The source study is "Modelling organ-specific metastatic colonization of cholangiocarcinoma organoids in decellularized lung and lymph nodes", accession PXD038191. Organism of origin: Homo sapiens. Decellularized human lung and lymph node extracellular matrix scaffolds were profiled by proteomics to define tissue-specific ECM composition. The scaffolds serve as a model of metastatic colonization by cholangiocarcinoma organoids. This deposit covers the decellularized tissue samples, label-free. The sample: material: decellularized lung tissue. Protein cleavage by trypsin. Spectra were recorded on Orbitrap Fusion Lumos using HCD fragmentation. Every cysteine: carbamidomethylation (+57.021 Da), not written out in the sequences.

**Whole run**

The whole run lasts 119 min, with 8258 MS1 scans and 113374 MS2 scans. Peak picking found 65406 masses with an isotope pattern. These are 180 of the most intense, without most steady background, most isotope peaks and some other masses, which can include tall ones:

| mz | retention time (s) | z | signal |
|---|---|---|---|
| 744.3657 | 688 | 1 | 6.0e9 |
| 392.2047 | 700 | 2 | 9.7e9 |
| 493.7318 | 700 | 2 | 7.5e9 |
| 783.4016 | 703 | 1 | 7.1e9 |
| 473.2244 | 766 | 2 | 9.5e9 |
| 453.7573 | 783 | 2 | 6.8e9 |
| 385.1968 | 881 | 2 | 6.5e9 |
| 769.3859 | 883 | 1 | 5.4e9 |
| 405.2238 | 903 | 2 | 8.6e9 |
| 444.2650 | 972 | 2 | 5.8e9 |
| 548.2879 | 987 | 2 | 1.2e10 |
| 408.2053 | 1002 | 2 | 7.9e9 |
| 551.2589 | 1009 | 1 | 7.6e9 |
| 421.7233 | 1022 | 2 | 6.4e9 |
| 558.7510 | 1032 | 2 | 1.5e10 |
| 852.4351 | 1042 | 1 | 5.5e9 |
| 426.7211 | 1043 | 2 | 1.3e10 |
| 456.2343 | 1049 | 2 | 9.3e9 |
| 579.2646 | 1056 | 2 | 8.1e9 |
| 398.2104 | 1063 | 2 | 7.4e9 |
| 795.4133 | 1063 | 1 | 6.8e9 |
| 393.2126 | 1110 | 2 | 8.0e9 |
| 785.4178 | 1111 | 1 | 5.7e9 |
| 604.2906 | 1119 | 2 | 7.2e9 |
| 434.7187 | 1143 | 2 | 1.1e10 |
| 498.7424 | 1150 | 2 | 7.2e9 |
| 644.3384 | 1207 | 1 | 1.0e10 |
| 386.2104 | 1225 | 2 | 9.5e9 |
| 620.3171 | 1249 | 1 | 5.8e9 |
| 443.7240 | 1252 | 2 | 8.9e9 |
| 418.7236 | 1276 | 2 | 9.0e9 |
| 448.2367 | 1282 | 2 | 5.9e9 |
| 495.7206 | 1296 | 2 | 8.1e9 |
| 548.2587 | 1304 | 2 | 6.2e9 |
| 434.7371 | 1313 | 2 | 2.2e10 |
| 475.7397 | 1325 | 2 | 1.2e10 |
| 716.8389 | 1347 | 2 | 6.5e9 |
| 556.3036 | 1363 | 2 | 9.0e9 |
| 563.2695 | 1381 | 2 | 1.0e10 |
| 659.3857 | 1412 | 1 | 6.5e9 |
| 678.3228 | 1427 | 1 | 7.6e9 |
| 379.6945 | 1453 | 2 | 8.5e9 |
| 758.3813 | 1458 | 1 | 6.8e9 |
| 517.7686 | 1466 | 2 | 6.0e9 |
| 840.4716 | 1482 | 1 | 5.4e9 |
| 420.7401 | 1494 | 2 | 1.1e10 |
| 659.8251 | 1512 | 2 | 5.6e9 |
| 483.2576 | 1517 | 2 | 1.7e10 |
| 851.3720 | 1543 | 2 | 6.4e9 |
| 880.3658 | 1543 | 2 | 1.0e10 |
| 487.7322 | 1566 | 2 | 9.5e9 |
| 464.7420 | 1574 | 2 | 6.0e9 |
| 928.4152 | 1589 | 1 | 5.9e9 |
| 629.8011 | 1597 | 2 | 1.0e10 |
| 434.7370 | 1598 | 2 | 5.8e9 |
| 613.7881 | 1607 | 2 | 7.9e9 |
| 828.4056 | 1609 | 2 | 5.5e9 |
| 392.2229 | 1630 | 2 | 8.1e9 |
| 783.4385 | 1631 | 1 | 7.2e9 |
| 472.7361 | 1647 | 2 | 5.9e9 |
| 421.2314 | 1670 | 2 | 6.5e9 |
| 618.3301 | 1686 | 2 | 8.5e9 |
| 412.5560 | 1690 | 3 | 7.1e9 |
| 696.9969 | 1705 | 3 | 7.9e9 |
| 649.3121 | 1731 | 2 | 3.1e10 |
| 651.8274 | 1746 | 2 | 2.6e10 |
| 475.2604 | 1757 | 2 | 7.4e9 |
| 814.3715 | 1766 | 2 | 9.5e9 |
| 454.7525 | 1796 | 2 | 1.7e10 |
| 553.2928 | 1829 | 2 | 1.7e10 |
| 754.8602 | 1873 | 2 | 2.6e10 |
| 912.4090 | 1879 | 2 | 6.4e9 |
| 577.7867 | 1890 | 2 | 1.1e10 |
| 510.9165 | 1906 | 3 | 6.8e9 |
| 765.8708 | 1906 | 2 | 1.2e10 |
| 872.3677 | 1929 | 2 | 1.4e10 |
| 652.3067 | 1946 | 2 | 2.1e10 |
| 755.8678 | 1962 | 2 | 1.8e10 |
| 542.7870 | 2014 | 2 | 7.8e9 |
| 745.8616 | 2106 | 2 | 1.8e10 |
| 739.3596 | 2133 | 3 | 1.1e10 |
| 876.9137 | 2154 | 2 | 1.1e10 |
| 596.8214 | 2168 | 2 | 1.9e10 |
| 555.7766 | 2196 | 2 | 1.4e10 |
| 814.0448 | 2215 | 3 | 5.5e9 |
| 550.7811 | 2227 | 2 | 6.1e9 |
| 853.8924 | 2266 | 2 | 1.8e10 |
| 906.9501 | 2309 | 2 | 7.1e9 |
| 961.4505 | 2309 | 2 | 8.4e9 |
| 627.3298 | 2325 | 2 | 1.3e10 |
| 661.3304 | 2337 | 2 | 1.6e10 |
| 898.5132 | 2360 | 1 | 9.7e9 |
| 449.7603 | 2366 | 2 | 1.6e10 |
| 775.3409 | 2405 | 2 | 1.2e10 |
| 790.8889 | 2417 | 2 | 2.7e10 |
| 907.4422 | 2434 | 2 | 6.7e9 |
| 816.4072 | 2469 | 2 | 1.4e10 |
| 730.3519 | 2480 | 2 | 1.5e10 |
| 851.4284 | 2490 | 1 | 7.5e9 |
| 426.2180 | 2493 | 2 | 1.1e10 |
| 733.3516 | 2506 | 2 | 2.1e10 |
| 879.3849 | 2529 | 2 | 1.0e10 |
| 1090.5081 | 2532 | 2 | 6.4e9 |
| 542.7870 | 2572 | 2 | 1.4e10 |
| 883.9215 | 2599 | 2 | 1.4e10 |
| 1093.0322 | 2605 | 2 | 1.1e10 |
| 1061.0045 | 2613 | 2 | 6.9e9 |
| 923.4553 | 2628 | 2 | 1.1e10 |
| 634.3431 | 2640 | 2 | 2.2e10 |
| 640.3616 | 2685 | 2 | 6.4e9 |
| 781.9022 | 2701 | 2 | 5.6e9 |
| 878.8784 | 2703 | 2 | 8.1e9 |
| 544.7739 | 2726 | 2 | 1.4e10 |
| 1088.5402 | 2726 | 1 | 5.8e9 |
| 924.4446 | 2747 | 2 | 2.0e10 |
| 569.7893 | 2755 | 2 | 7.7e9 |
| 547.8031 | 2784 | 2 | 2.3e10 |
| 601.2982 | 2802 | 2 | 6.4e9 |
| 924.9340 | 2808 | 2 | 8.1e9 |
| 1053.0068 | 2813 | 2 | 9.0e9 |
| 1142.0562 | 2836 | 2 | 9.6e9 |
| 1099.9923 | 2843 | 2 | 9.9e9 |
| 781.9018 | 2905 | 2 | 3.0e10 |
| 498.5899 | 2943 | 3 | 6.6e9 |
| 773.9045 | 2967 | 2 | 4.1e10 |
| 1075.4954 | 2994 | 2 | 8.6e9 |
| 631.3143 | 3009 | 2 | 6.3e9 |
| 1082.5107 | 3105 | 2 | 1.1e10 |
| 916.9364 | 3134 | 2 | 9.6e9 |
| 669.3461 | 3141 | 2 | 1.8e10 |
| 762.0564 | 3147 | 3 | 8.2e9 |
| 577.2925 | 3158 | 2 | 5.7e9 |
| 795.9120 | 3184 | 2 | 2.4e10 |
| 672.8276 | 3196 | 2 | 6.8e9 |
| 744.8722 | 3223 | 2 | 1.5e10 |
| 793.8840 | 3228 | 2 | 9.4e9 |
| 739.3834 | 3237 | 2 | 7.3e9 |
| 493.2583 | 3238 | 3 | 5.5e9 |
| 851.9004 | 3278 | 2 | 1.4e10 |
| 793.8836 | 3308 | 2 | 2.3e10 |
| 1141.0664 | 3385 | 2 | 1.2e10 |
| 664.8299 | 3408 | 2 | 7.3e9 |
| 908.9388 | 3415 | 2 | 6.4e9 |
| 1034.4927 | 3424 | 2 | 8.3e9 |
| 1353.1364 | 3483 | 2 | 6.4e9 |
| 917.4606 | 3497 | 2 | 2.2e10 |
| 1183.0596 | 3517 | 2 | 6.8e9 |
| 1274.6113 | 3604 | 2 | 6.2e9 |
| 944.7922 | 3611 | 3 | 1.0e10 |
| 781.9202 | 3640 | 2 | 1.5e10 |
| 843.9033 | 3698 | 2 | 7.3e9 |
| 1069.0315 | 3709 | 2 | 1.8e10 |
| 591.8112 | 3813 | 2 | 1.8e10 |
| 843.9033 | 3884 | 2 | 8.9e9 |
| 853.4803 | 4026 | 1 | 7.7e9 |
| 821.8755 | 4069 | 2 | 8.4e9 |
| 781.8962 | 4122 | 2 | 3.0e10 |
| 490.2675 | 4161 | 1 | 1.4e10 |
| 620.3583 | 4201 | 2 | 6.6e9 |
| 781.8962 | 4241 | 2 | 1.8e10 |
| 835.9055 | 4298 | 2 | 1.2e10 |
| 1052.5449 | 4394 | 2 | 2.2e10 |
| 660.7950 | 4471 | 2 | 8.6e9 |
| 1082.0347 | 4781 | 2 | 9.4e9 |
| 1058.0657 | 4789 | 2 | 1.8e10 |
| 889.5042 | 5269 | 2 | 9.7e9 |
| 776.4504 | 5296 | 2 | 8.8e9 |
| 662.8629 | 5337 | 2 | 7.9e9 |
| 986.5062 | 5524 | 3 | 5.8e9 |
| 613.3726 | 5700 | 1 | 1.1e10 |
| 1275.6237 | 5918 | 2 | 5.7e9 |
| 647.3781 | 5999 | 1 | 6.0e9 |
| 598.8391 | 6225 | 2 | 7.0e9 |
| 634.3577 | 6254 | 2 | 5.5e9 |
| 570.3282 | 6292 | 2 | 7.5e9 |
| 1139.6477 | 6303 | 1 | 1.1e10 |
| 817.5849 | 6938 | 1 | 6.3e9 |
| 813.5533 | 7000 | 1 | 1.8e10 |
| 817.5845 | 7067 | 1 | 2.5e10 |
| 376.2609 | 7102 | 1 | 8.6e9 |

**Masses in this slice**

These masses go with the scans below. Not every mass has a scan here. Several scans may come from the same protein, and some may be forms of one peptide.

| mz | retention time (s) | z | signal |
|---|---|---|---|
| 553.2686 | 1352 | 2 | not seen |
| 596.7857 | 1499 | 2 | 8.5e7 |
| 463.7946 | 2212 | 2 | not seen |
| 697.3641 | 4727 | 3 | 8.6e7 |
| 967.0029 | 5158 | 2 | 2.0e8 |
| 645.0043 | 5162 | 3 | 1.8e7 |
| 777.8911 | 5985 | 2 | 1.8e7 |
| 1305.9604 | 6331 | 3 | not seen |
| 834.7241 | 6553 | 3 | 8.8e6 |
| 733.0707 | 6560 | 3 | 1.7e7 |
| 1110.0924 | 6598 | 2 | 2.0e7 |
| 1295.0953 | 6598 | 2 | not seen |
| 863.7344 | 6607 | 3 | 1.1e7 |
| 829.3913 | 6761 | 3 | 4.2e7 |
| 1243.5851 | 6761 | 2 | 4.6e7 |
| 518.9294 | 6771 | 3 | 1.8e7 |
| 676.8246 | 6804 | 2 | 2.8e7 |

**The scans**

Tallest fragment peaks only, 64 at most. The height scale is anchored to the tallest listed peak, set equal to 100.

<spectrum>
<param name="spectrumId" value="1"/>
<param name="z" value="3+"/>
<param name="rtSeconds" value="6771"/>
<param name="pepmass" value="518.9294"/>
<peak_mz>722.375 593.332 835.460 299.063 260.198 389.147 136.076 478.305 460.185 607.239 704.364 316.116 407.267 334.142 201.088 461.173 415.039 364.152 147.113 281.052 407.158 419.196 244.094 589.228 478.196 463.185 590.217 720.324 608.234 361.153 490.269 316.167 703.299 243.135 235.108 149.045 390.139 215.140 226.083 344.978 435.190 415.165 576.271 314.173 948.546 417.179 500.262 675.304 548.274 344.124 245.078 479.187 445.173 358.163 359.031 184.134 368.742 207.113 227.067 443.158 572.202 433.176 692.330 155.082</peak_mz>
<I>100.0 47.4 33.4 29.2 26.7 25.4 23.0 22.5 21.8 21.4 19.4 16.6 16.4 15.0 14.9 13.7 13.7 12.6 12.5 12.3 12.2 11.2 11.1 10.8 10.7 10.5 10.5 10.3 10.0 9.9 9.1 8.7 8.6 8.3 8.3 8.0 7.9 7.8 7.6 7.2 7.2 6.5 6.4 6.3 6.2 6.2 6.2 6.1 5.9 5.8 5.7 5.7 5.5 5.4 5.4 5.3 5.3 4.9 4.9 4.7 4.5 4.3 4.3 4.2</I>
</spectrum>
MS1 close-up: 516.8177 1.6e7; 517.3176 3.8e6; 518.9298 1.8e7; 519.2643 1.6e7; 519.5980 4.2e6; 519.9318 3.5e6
Candidate: ENYAELLEDAFLK
Assignment confidence: confident
From: Collagen alpha-1(VI) chain (COL6A1, P12109)
Ions assigned: [(136.076, "Imm-Y"), (147.113, "y1"), (201.088, "int. AE"), (207.113, "int. YA-CO"), (215.140, "int. EL-CO"), (226.083, "b2-H2O"), (227.067, "b2-NH3"), (235.108, "int. YA"), (243.135, "int. EL"), (244.094, "b2"), (245.078, "int. ED"), (260.198, "y2"), (314.173, "int. AEL"), (316.116, "int. EDA"), (334.142, "int. DAF"), (358.163, "int. LED"), (364.152, "int. YAE"), (389.147, "b3-H2O"), (407.158, "b3"), (407.267, "y3"), (460.185, "b4-H2O"), (461.173, "b4-NH3"), (463.185, "int. EDAF"), (478.196, "b4"), (478.305, "y4"), (589.228, "b5-H2O"), (590.217, "b5-NH3"), (593.332, "y5"), (607.239, "b5"), (692.330, "a6"), (703.299, "b6-NH3"), (704.364, "y6-H2O"), (720.324, "b6"), (722.375, "y6"), (835.460, "y7"), (948.546, "y8")]

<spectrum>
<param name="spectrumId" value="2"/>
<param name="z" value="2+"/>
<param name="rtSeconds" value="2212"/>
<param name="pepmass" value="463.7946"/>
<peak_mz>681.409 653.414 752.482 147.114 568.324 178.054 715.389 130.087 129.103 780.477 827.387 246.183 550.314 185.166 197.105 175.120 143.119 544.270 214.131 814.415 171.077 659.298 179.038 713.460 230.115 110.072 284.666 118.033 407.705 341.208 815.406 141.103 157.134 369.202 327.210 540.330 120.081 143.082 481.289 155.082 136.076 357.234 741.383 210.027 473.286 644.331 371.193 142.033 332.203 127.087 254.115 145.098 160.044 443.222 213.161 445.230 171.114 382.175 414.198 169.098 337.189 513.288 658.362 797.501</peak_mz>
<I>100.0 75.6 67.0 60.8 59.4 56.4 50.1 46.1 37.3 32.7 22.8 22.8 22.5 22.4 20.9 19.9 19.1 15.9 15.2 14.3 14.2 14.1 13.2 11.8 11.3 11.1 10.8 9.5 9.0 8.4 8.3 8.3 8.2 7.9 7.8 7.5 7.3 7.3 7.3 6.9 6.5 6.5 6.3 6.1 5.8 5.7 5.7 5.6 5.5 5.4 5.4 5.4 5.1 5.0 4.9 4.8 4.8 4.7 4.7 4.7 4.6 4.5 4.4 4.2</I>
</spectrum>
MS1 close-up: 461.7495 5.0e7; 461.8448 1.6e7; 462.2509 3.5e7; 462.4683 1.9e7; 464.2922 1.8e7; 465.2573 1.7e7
Candidate: GRPGLSLVK
Assignment confidence: confident
From: Collagen alpha-1(VI) chain (COL6A1, P12109)
Ions assigned: [(129.103, "y1-H2O"), (130.087, "y1-NH3"), (147.114, "y1"), (197.105, "b2-NH3"), (214.131, "b2"), (246.183, "y2"), (284.666, "b6++"), (332.203, "b7-H2O++"), (341.208, "b7++"), (357.234, "y7++"), (481.289, "b5"), (540.330, "a6"), (550.314, "b6-H2O"), (568.324, "b6"), (653.414, "a7"), (681.409, "b7"), (713.460, "y7"), (752.482, "a8"), (780.477, "b8")]

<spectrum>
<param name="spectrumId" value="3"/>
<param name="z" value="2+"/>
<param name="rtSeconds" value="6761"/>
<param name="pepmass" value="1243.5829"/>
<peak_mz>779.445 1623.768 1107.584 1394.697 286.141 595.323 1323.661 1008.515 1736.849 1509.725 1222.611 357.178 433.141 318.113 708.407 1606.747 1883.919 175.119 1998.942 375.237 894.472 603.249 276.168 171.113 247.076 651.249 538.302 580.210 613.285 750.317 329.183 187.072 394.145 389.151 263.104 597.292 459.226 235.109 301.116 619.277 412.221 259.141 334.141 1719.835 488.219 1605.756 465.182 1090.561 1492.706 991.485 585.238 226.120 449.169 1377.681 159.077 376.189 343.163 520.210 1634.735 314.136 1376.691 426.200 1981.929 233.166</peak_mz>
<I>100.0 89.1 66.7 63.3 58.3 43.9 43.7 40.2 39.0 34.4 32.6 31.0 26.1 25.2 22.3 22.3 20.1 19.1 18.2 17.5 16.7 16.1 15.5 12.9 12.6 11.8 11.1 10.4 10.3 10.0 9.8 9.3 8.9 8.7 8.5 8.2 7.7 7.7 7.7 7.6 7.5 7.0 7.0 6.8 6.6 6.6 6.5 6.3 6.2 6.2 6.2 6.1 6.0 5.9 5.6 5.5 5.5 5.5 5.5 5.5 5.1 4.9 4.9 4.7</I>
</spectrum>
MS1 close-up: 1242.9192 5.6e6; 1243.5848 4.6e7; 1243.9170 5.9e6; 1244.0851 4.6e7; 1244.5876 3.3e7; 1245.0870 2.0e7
Candidate: AVDAMDFINDATDVNDALGYVTR
Assignment confidence: confident
From: Collagen alpha-1(VI) chain (COL6A1, P12109)
Ions assigned: [(159.077, "int. DA-CO"), (171.113, "b2"), (175.119, "y1"), (187.072, "int. DA"), (235.109, "int. DF-CO"), (247.076, "int. MD"), (259.141, "y2-NH3"), (263.104, "int. DF"), (276.168, "y2"), (286.141, "b3"), (301.116, "int. NDA"), (318.113, "int. DAM"), (329.183, "a4"), (343.163, "int. IND"), (357.178, "b4"), (375.237, "y3"), (376.189, "int. DFI"), (394.145, "int. MDF"), (433.141, "int. DAMD"), (465.182, "int. AMDF"), (488.219, "b5"), (538.302, "y4"), (585.238, "b6-H2O"), (595.323, "y5"), (603.249, "b6"), (708.407, "y6"), (750.317, "b7"), (779.445, "y7"), (894.472, "y8"), (991.485, "y9-NH3"), (1008.515, "y9"), (1090.561, "y10-NH3"), (1107.584, "y10"), (1222.611, "y11"), (1323.661, "y12"), (1376.691, "y13-H2O"), (1377.681, "y13-NH3"), (1394.697, "y13"), (1492.706, "y14-NH3"), (1509.725, "y14"), (1605.756, "y15-H2O"), (1606.747, "y15-NH3"), (1623.768, "y15"), (1719.835, "y16-NH3"), (1736.849, "y16"), (1883.919, "y17"), (1981.929, "y18-NH3"), (1998.942, "y18")]

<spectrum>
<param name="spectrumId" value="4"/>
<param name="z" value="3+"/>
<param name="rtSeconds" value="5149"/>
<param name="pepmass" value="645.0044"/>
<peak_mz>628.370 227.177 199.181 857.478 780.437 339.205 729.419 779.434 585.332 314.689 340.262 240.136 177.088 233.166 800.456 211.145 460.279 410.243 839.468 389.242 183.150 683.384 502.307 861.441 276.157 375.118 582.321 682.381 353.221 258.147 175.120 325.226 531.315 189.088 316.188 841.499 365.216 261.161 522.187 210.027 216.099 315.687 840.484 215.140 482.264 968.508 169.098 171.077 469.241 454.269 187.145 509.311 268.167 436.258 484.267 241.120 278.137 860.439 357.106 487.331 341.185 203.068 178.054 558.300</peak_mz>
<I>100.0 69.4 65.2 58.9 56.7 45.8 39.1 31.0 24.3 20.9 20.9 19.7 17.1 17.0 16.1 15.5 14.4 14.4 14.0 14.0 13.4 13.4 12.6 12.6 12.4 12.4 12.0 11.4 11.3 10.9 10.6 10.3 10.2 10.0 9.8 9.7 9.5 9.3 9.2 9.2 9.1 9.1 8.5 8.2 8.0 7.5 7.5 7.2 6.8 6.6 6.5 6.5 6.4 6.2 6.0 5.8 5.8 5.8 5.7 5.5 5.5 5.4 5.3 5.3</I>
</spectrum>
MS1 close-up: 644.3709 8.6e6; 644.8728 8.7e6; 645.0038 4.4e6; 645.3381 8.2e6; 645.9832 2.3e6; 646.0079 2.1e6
Candidate: LLLFSDGN(deam)SQGATPAAIEK
Assignment confidence: fairly confident
From: Collagen alpha-1(VI) chain (COL6A1, P12109)
Ions assigned: [(169.098, "int. PA"), (199.181, "a2"), (203.068, "int. SD"), (216.099, "int. SQ"), (227.177, "b2"), (233.166, "int. LF-CO"), (240.136, "int. PAA"), (258.147, "y2-H2O"), (261.161, "int. LF"), (276.157, "y2"), (314.689, "y6++"), (340.262, "b3"), (341.185, "int. ATPA"), (353.221, "int. PAAI"), (365.216, "y7++"), (375.118, "int. SDGN(deam)"), (389.242, "y3"), (460.279, "y4"), (482.264, "int. PAAIE"), (484.267, "y10-H2O++"), (487.331, "b4"), (531.315, "y5"), (628.370, "y6"), (729.419, "y7"), (800.456, "y8"), (839.468, "y9-H2O"), (857.478, "y9"), (861.441, "b8"), (968.508, "y10-NH3")]

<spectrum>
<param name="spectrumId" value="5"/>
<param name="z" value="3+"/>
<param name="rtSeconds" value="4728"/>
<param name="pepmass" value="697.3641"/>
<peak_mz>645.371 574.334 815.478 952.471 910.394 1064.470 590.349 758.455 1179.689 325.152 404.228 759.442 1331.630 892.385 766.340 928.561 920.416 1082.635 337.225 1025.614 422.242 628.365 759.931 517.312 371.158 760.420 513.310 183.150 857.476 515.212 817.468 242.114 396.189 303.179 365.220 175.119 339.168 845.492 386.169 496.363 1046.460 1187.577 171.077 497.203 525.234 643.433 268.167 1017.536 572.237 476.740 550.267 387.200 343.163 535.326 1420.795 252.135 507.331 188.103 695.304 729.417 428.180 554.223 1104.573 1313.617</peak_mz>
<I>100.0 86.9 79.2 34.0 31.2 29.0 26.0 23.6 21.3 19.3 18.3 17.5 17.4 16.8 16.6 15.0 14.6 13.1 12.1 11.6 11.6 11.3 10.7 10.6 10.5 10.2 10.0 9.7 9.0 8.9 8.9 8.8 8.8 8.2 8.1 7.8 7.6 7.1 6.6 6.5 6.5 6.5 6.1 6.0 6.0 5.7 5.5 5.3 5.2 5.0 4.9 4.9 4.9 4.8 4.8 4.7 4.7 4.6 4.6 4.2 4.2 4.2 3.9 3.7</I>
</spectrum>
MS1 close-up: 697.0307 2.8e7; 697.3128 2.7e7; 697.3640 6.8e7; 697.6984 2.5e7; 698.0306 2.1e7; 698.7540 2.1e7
Compared with scan 4, this peptide measures about 157.08 Da heavier. Shared peaks include that scan's y6, y7 and y9.
Candidate: RLLLFSDGN(deam)SQ(deam)GATPAAIEK
Assignment confidence: leaning
From: Collagen alpha-1(VI) chain (COL6A1, P12109), if the peptide is right
Ions assigned: [(496.363, "b4"), (513.310, "y5-H2O"), (628.365, "y6"), (643.433, "b5"), (729.417, "y7"), (845.492, "b7"), (857.476, "y9"), (1017.536, "b9"), (1104.573, "b10")]

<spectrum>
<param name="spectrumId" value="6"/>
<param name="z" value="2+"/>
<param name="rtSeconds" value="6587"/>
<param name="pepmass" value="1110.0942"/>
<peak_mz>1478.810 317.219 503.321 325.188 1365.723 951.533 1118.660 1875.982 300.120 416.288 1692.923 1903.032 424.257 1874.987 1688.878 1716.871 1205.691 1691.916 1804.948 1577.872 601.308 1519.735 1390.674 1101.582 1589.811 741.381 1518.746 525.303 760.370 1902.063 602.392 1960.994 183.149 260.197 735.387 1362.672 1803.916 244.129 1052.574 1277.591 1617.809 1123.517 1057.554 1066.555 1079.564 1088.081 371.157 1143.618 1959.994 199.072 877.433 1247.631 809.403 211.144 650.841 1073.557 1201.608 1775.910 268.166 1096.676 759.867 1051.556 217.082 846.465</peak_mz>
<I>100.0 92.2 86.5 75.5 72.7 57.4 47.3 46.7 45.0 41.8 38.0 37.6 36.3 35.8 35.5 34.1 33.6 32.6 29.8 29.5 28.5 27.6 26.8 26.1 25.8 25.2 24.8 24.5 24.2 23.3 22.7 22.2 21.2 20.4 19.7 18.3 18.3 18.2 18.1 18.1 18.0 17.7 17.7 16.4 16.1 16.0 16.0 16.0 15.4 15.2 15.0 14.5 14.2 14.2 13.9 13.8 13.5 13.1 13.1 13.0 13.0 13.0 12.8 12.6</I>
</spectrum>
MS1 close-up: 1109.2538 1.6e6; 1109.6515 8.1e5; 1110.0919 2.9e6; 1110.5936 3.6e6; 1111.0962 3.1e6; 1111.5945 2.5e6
Candidate: not identified

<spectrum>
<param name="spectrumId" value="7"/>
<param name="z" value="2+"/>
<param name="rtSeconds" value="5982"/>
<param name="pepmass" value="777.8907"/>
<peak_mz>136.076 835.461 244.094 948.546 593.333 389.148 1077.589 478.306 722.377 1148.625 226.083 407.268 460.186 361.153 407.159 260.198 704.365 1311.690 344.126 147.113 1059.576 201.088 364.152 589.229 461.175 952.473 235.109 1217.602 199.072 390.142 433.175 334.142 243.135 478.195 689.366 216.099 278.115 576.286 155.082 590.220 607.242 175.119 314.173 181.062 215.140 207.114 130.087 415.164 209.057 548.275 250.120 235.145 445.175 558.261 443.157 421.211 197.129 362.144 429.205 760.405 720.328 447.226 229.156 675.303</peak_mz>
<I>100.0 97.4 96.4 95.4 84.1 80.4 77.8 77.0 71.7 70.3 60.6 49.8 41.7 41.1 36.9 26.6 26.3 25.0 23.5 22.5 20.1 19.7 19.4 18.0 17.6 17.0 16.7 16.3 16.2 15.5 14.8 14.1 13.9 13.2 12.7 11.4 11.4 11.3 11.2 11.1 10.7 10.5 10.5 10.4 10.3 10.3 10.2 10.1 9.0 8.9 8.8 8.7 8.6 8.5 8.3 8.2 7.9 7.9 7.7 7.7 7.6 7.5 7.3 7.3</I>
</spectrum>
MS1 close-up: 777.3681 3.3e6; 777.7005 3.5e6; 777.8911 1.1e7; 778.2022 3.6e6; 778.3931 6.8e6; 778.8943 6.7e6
Same neutral mass as scan 1, at another charge, but 13 min earlier. Recurring here: scan 1's y1, y2, y3, y4, y5, y6, y7 and y8.
Candidate: ENYAELLEDAFLK
Assignment confidence: confident
From: Collagen alpha-1(VI) chain (COL6A1, P12109)
Ions assigned: [(130.087, "y1-NH3"), (136.076, "Imm-Y"), (147.113, "y1"), (201.088, "int. AE"), (207.114, "int. YA-CO"), (215.140, "int. EL-CO"), (216.099, "a2"), (226.083, "b2-H2O"), (235.109, "int. YA"), (243.135, "int. EL"), (244.094, "b2"), (250.120, "int. NY-CO"), (260.198, "y2"), (278.115, "int. NY"), (314.173, "int. AEL"), (334.142, "int. DAF"), (364.152, "int. YAE"), (389.148, "b3-H2O"), (407.159, "b3"), (407.268, "y3"), (447.226, "int. DAFL"), (460.186, "b4-H2O"), (478.195, "b4"), (478.306, "y4"), (589.229, "b5-H2O"), (593.333, "y5"), (607.242, "b5"), (704.365, "y6-H2O"), (720.328, "b6"), (722.377, "y6"), (835.461, "y7"), (948.546, "y8"), (1059.576, "y9-H2O"), (1077.589, "y9"), (1148.625, "y10"), (1311.690, "y11")]

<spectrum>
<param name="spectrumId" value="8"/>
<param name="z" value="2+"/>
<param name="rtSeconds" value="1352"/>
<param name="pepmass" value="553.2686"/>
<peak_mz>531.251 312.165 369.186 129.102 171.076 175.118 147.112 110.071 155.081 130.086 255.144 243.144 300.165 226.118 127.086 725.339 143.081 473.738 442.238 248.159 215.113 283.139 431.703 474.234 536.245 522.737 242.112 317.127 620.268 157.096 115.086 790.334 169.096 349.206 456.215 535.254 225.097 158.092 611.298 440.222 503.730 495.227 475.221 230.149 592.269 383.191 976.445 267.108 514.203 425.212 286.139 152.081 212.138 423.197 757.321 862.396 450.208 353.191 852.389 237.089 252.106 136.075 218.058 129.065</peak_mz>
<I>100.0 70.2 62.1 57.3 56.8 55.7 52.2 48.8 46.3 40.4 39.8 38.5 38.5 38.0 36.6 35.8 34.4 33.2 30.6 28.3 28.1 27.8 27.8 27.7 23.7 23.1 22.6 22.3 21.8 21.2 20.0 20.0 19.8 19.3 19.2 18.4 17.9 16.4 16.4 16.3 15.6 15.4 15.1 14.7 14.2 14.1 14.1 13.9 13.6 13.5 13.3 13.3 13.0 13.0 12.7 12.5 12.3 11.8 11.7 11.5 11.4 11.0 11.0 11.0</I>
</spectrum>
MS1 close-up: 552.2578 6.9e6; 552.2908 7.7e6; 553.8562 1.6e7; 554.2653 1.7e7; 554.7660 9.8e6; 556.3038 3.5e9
Candidate: VGSHNFDTTK
Assignment confidence: confident
From: Collagen alpha-1(VI) chain (COL6A1, P12109)
Ions assigned: [(110.071, "Imm-H"), (129.102, "a2"), (130.086, "y1-NH3"), (147.112, "y1"), (157.096, "b2"), (226.118, "b3-H2O"), (230.149, "y2-H2O"), (248.159, "y2"), (349.206, "y3"), (431.703, "y7++"), (475.221, "y8++"), (495.227, "b5"), (503.730, "y9++"), (514.203, "int. HNFD"), (611.298, "y5"), (725.339, "y6"), (757.321, "b7"), (862.396, "y7")]

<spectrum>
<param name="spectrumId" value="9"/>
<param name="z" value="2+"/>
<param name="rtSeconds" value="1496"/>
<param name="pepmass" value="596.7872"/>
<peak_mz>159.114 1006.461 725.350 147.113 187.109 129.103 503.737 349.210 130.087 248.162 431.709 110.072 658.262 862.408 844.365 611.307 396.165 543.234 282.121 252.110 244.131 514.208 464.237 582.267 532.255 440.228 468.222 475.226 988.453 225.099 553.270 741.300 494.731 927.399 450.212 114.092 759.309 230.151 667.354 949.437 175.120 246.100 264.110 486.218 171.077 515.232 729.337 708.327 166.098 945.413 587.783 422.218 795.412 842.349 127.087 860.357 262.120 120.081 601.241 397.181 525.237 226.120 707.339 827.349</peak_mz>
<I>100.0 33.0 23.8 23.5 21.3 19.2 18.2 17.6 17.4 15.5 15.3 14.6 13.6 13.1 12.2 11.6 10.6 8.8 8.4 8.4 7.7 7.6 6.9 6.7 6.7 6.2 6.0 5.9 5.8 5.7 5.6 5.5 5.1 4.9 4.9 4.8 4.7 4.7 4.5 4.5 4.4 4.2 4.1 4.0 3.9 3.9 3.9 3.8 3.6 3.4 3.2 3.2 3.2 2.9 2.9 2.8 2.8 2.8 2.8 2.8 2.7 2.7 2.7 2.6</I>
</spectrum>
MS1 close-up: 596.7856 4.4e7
Against scan 8, this peptide measures about 87.04 Da heavier. Recurring here: scan 8's y2, y3, y5, y6, y7, y7++, y8++ and y9++. Shifted by that mass: that scan's b2 to 244.131 (b3 here), b5 to 582.267 (b6 here), b7 to 844.365 (b8 here).
Candidate: SVGSHNFDTTK
Assignment confidence: confident
From: Collagen alpha-1(VI) chain (COL6A1, P12109)
Ions assigned: [(110.072, "Imm-H"), (120.081, "Imm-F"), (129.103, "y1-H2O"), (130.087, "y1-NH3"), (147.113, "y1"), (159.114, "a2"), (187.109, "b2"), (225.099, "int. SH"), (226.120, "b3-H2O"), (230.151, "y2-H2O"), (244.131, "b3"), (248.162, "y2"), (252.110, "int. HN"), (262.120, "int. NF"), (264.110, "int. GSH-H2O"), (282.121, "int. GSH"), (349.210, "y3"), (396.165, "int. GSHN"), (431.709, "y7++"), (440.228, "a5"), (450.212, "b5-H2O"), (464.237, "y4"), (468.222, "b5"), (475.226, "y8++"), (494.731, "y9-H2O++"), (503.737, "y9++"), (514.208, "int. HNFD"), (553.270, "y10++"), (582.267, "b6"), (587.783, "p-H2O++"), (611.307, "y5"), (707.339, "y6-H2O"), (708.327, "y6-NH3"), (725.350, "y6"), (729.337, "b7"), (844.365, "b8"), (862.408, "y7"), (927.399, "b9-H2O"), (945.413, "b9"), (949.437, "y8"), (988.453, "y9-H2O"), (1006.461, "y9")]

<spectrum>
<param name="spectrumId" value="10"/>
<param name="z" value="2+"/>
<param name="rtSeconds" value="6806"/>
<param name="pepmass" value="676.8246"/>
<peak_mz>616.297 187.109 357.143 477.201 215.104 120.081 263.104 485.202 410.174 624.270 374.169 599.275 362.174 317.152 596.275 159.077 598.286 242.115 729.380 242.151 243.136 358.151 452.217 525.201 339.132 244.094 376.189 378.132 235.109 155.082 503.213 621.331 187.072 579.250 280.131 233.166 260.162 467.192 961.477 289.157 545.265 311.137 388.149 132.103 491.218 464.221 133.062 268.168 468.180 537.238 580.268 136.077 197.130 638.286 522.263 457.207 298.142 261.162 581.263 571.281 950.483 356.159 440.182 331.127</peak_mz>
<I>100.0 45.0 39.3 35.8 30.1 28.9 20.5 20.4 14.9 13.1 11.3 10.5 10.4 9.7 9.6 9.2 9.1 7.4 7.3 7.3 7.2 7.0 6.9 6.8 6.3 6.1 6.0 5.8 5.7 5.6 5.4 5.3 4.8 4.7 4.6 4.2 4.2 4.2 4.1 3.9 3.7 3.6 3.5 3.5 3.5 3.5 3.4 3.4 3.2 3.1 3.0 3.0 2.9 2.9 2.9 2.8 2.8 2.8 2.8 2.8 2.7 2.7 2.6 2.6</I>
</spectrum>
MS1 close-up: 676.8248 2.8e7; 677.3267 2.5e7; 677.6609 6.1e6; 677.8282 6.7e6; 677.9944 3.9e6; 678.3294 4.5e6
Candidate: DVFDFIPGSDQL
Assignment confidence: confident
From: Collagen alpha-1(VI) chain (COL6A1, P12109)
Ions assigned: [(120.081, "Imm-F"), (132.103, "y1"), (155.082, "int. PG"), (187.109, "a2"), (215.104, "b2"), (233.166, "int. FI-CO"), (235.109, "int. FD-CO"), (242.115, "int. PGS"), (242.151, "y2-H2O"), (243.136, "y2-NH3"), (244.094, "int. DQ"), (260.162, "y2"), (261.162, "int. FI"), (263.104, "int. FD"), (268.168, "int. IPG"), (331.127, "int. SDQ"), (357.143, "int. PGSD"), (362.174, "b3"), (376.189, "int. DFI"), (388.149, "int. GSDQ"), (410.174, "int. FDF"), (477.201, "b4"), (485.202, "int. PGSDQ"), (596.275, "a5"), (598.286, "y6-H2O"), (599.275, "y6-NH3"), (616.297, "y6"), (624.270, "b5"), (729.380, "y7")]

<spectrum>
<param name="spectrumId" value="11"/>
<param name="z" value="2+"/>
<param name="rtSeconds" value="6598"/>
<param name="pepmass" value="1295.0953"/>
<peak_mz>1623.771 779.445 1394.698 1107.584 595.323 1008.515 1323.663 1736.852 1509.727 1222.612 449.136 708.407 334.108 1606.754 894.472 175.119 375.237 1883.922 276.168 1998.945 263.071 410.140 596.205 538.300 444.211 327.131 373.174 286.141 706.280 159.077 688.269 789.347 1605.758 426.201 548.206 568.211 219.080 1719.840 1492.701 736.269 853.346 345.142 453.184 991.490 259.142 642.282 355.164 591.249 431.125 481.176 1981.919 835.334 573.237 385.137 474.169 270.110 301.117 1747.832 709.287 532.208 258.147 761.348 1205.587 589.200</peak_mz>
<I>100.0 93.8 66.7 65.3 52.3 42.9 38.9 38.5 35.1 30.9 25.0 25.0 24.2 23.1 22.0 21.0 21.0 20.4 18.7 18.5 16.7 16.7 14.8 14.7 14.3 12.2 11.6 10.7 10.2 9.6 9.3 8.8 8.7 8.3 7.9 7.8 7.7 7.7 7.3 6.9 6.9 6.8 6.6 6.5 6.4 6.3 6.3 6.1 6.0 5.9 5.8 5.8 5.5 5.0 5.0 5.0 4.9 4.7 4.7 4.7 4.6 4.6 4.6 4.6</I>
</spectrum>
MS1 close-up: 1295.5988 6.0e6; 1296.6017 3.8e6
Compared with scan 3, the neutral mass is about 103.02 Da heavier. Recurring here: scan 3's y11, y12, y13, y14, y15, y16, y17 and y18. Shifted by that mass: scan 3's b5 to 591.249 (b6 here), b6 to 706.280 (b7 here), b7 to 853.346 (b8 here).
Candidate: SAVDAM(ox)DFINDATDVNDALGYVTR
Assignment confidence: confident
From: Collagen alpha-1(VI) chain (COL6A1, P12109)
Ions assigned: [(159.077, "b2"), (175.119, "y1"), (219.080, "int. AM(ox)"), (258.147, "b3"), (259.142, "y2-NH3"), (263.071, "int. M(ox)D"), (276.168, "y2"), (286.141, "int. AVD"), (301.117, "int. NDA"), (334.108, "int. DAM(ox)"), (355.164, "b4-H2O"), (373.174, "b4"), (375.237, "y3"), (410.140, "int. M(ox)DF"), (426.201, "b5-H2O"), (444.211, "b5"), (449.136, "int. DAM(ox)D"), (481.176, "int. AM(ox)DF"), (538.300, "y4"), (573.237, "b6-H2O"), (591.249, "b6"), (595.323, "y5"), (688.269, "b7-H2O"), (706.280, "b7"), (708.407, "y6"), (779.445, "y7"), (789.347, "b8-CH4SO"), (835.334, "b8-H2O"), (853.346, "b8"), (894.472, "y8"), (991.490, "y9-NH3"), (1008.515, "y9"), (1107.584, "y10"), (1205.587, "y11-NH3"), (1222.612, "y11"), (1323.663, "y12"), (1394.698, "y13"), (1492.701, "y14-NH3"), (1509.727, "y14"), (1605.758, "y15-H2O"), (1606.754, "y15-NH3"), (1623.771, "y15"), (1719.840, "y16-NH3"), (1736.852, "y16"), (1883.922, "y17"), (1981.919, "y18-NH3"), (1998.945, "y18")]

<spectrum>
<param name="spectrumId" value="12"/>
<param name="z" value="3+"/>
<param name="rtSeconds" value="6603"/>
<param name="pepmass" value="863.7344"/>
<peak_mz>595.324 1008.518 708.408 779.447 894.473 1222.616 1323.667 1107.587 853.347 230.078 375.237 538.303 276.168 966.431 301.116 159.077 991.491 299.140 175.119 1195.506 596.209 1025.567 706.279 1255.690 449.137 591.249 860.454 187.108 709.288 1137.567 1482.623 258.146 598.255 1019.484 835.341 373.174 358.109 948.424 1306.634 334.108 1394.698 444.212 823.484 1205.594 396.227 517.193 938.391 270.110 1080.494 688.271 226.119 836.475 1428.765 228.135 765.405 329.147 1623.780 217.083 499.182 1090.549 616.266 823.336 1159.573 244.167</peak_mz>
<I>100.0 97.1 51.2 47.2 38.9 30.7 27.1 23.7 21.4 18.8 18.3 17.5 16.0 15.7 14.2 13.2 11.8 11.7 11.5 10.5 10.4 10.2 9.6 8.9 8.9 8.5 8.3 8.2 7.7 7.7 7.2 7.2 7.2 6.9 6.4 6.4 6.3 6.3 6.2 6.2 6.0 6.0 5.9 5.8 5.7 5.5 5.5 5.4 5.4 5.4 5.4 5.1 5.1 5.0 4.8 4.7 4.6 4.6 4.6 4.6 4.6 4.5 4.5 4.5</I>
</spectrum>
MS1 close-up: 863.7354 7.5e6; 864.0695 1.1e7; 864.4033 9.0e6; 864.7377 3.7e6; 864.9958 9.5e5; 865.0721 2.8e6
Same neutral mass as scan 11, at another charge and at about the same time. The peaks in common include scan 11's y7, y8, y9, y10, y11, y12, y13 and y15.
Candidate: SAVDAM(ox)DFINDATDVNDALGYVTR
Assignment confidence: confident
From: Collagen alpha-1(VI) chain (COL6A1, P12109)
Ions assigned: [(159.077, "b2"), (175.119, "y1"), (217.083, "int. TD"), (228.135, "int. IN"), (230.078, "int. ND"), (258.146, "b3"), (276.168, "y2"), (301.116, "int. NDA"), (329.147, "int. DVN"), (334.108, "int. DAM(ox)"), (373.174, "b4"), (375.237, "y3"), (444.212, "b5"), (449.137, "int. DAM(ox)D"), (538.303, "y4"), (591.249, "b6"), (595.324, "y5"), (688.271, "b7-H2O"), (706.279, "b7"), (708.408, "y6"), (779.447, "y7"), (835.341, "b8-H2O"), (853.347, "b8"), (894.473, "y8"), (948.424, "b9-H2O"), (966.431, "b9"), (991.491, "y9-NH3"), (1008.518, "y9"), (1107.587, "y10"), (1195.506, "b11"), (1205.594, "y11-NH3"), (1222.616, "y11"), (1306.634, "y12-NH3"), (1323.667, "y12"), (1394.698, "y13"), (1482.623, "b14"), (1623.780, "y15")]

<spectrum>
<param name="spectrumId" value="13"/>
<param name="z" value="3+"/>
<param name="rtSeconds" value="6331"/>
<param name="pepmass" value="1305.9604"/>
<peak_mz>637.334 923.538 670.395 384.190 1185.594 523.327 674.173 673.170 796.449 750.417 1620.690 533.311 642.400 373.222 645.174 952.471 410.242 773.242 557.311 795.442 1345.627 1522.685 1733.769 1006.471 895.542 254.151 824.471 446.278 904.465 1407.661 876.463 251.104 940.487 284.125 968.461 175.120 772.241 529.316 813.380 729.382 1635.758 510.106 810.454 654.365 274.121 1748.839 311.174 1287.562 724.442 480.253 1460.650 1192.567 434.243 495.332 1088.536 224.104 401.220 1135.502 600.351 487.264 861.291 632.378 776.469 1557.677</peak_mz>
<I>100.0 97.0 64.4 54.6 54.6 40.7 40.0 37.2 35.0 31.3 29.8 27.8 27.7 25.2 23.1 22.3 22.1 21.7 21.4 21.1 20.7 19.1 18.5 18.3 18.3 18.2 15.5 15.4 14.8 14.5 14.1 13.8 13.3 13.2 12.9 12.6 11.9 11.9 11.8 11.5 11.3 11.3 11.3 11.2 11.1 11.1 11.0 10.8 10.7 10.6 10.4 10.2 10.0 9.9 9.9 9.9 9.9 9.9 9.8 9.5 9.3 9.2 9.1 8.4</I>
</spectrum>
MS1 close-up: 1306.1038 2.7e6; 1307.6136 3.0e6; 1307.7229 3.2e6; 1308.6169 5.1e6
Candidate: KCPDYTCPITFSSPADITILLDGSASVGSHNFDTTK
Assignment confidence: tentative
From: Collagen alpha-1(VI) chain (COL6A1, P12109), if the peptide is right
Ions assigned: [(224.104, "y4-NH3++"), (1006.471, "y9"), (1135.502, "b9"), (1192.567, "y11"), (1407.661, "y14"), (1522.685, "y15"), (1557.677, "b13"), (1635.758, "y16"), (1748.839, "y17")]

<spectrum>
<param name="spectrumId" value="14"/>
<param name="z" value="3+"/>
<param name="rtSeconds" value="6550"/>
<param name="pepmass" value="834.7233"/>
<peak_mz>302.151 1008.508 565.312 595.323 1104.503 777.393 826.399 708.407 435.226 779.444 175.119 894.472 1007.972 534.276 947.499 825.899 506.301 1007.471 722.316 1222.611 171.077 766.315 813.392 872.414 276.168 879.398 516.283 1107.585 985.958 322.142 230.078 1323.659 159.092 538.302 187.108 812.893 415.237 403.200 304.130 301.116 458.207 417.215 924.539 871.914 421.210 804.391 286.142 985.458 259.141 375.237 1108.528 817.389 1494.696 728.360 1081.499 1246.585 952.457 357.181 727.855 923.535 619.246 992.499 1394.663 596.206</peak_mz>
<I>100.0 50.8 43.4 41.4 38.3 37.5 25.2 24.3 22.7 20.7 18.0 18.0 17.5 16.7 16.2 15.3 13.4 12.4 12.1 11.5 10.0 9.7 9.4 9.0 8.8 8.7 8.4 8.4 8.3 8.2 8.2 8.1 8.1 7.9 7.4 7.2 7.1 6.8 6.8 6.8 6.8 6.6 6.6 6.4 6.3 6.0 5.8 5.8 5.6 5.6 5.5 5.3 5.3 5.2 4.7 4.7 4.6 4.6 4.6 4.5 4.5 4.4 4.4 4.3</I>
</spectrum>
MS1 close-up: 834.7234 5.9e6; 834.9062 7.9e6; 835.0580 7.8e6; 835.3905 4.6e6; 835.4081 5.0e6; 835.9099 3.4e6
Compared with scan 3, this peptide measures about 16.00 Da heavier. The peaks in common include scan 3's y5, y6, y7, y8, y9, y10, y11 and y12. Shifted by that mass: that scan's b6 to 619.246, b7 to 766.315.
Candidate: AVDAM(ox)DFINDATDVNDALGYVTR
Assignment confidence: confident
From: Collagen alpha-1(VI) chain (COL6A1, P12109)
Ions assigned: [(175.119, "y1"), (259.141, "y2-NH3"), (276.168, "y2"), (286.142, "b3"), (301.116, "int. NDA"), (357.181, "b4"), (375.237, "y3"), (421.210, "int. GYVT"), (538.302, "y4"), (595.323, "y5"), (619.246, "b6"), (708.407, "y6"), (766.315, "b7"), (779.444, "y7"), (813.392, "p-CH4SO+++"), (879.398, "b8"), (894.472, "y8"), (1008.508, "y9"), (1107.585, "y10"), (1222.611, "y11"), (1323.659, "y12")]

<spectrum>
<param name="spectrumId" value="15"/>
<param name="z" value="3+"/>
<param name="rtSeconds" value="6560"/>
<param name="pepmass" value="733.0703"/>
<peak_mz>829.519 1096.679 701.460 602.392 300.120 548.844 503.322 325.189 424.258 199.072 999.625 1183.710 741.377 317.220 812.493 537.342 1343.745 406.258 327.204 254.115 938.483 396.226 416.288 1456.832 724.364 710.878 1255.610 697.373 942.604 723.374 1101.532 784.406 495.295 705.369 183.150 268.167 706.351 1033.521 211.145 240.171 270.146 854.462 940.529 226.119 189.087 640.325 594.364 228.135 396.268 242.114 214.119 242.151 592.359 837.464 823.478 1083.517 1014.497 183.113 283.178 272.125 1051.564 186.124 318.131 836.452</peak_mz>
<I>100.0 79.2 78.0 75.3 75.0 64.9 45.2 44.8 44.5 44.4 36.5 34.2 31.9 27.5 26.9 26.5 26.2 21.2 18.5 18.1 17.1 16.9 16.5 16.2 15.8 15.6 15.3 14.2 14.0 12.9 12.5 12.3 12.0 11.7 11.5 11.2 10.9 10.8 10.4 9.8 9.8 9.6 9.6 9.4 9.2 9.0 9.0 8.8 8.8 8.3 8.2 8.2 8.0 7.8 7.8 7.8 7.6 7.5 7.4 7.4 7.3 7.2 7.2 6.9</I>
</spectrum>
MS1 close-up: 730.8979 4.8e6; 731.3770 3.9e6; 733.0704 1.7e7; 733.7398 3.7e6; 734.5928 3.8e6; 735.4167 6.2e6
Candidate: DTTPLNVLCSPGIQVVSVGIK
Assignment confidence: confident
From: Collagen alpha-1(VI) chain (COL6A1, P12109)
Ions assigned: [(183.150, "int. PL-CO"), (186.124, "int. NV-CO"), (189.087, "a2"), (199.072, "b2-H2O"), (211.145, "int. PL"), (214.119, "int. NV"), (228.135, "int. LN"), (242.114, "int. SPG"), (242.151, "int. IQ"), (268.167, "int. PGI"), (300.120, "b3-H2O"), (317.220, "y3"), (318.131, "b3"), (325.189, "int. PLN"), (327.204, "int. LNV"), (396.226, "int. PGIQ"), (406.258, "y8-H2O++"), (416.288, "y4"), (424.258, "int. PLNV"), (495.295, "int. PGIQV"), (503.322, "y5"), (537.342, "int. PLNVL"), (548.844, "y11++"), (592.359, "y12++"), (594.364, "int. PGIQVV"), (602.392, "y6"), (697.373, "int. PLNVLC"), (701.460, "y7"), (723.374, "b7-H2O"), (741.377, "b7"), (812.493, "y8-NH3"), (829.519, "y8"), (836.452, "b8-H2O"), (854.462, "b8"), (942.604, "y9"), (999.625, "y10"), (1014.497, "b9"), (1083.517, "b10-H2O"), (1096.679, "y11"), (1101.532, "b10"), (1183.710, "y12"), (1255.610, "b12"), (1343.745, "y13"), (1456.832, "y14")]

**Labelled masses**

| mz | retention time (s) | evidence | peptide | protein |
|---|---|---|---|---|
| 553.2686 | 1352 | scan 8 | VGSHNFDTTK | COL6A1 |
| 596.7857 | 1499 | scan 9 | SVGSHNFDTTK | COL6A1 |
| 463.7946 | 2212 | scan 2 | GRPGLSLVK | COL6A1 |
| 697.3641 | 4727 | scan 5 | RLLLFSDGN(deam)SQ(deam)GATPAAIEK (uncertain) | COL6A1, if the peptide is right |
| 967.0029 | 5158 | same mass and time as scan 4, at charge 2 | LLLFSDGN(deam)SQGATPAAIEK | COL6A1 |
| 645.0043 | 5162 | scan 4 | LLLFSDGN(deam)SQGATPAAIEK | COL6A1 |
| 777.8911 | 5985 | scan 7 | ENYAELLEDAFLK | COL6A1 |
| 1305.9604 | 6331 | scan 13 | KCPDYTCPITFSSPADITILLDGSASVGSHNFDTTK (uncertain) | COL6A1, if the peptide is right |
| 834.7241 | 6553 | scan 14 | AVDAM(ox)DFINDATDVNDALGYVTR | COL6A1 |
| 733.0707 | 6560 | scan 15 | DTTPLNVLCSPGIQVVSVGIK | COL6A1 |
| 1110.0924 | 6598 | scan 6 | no label | - |
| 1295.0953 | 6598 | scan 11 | SAVDAM(ox)DFINDATDVNDALGYVTR | COL6A1 |
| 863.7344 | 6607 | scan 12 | SAVDAM(ox)DFINDATDVNDALGYVTR | COL6A1 |
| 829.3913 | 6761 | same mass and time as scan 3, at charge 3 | AVDAMDFINDATDVNDALGYVTR | COL6A1 |
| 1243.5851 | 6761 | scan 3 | AVDAMDFINDATDVNDALGYVTR | COL6A1 |
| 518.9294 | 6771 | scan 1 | ENYAELLEDAFLK | COL6A1 |
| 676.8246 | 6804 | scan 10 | DVFDFIPGSDQL | COL6A1 |

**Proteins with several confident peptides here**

- Scans 1, 2, 3, 4, 7, 8, 9, 10, 11, 12, 14 and 15: 9 peptides of Collagen alpha-1(VI) chain (COL6A1, P12109). These scans cover residues 737-769, 782-803, 839-849, 902-925 and 939-957 of its 1028 residues. Scans 5 and 13 may belong here too.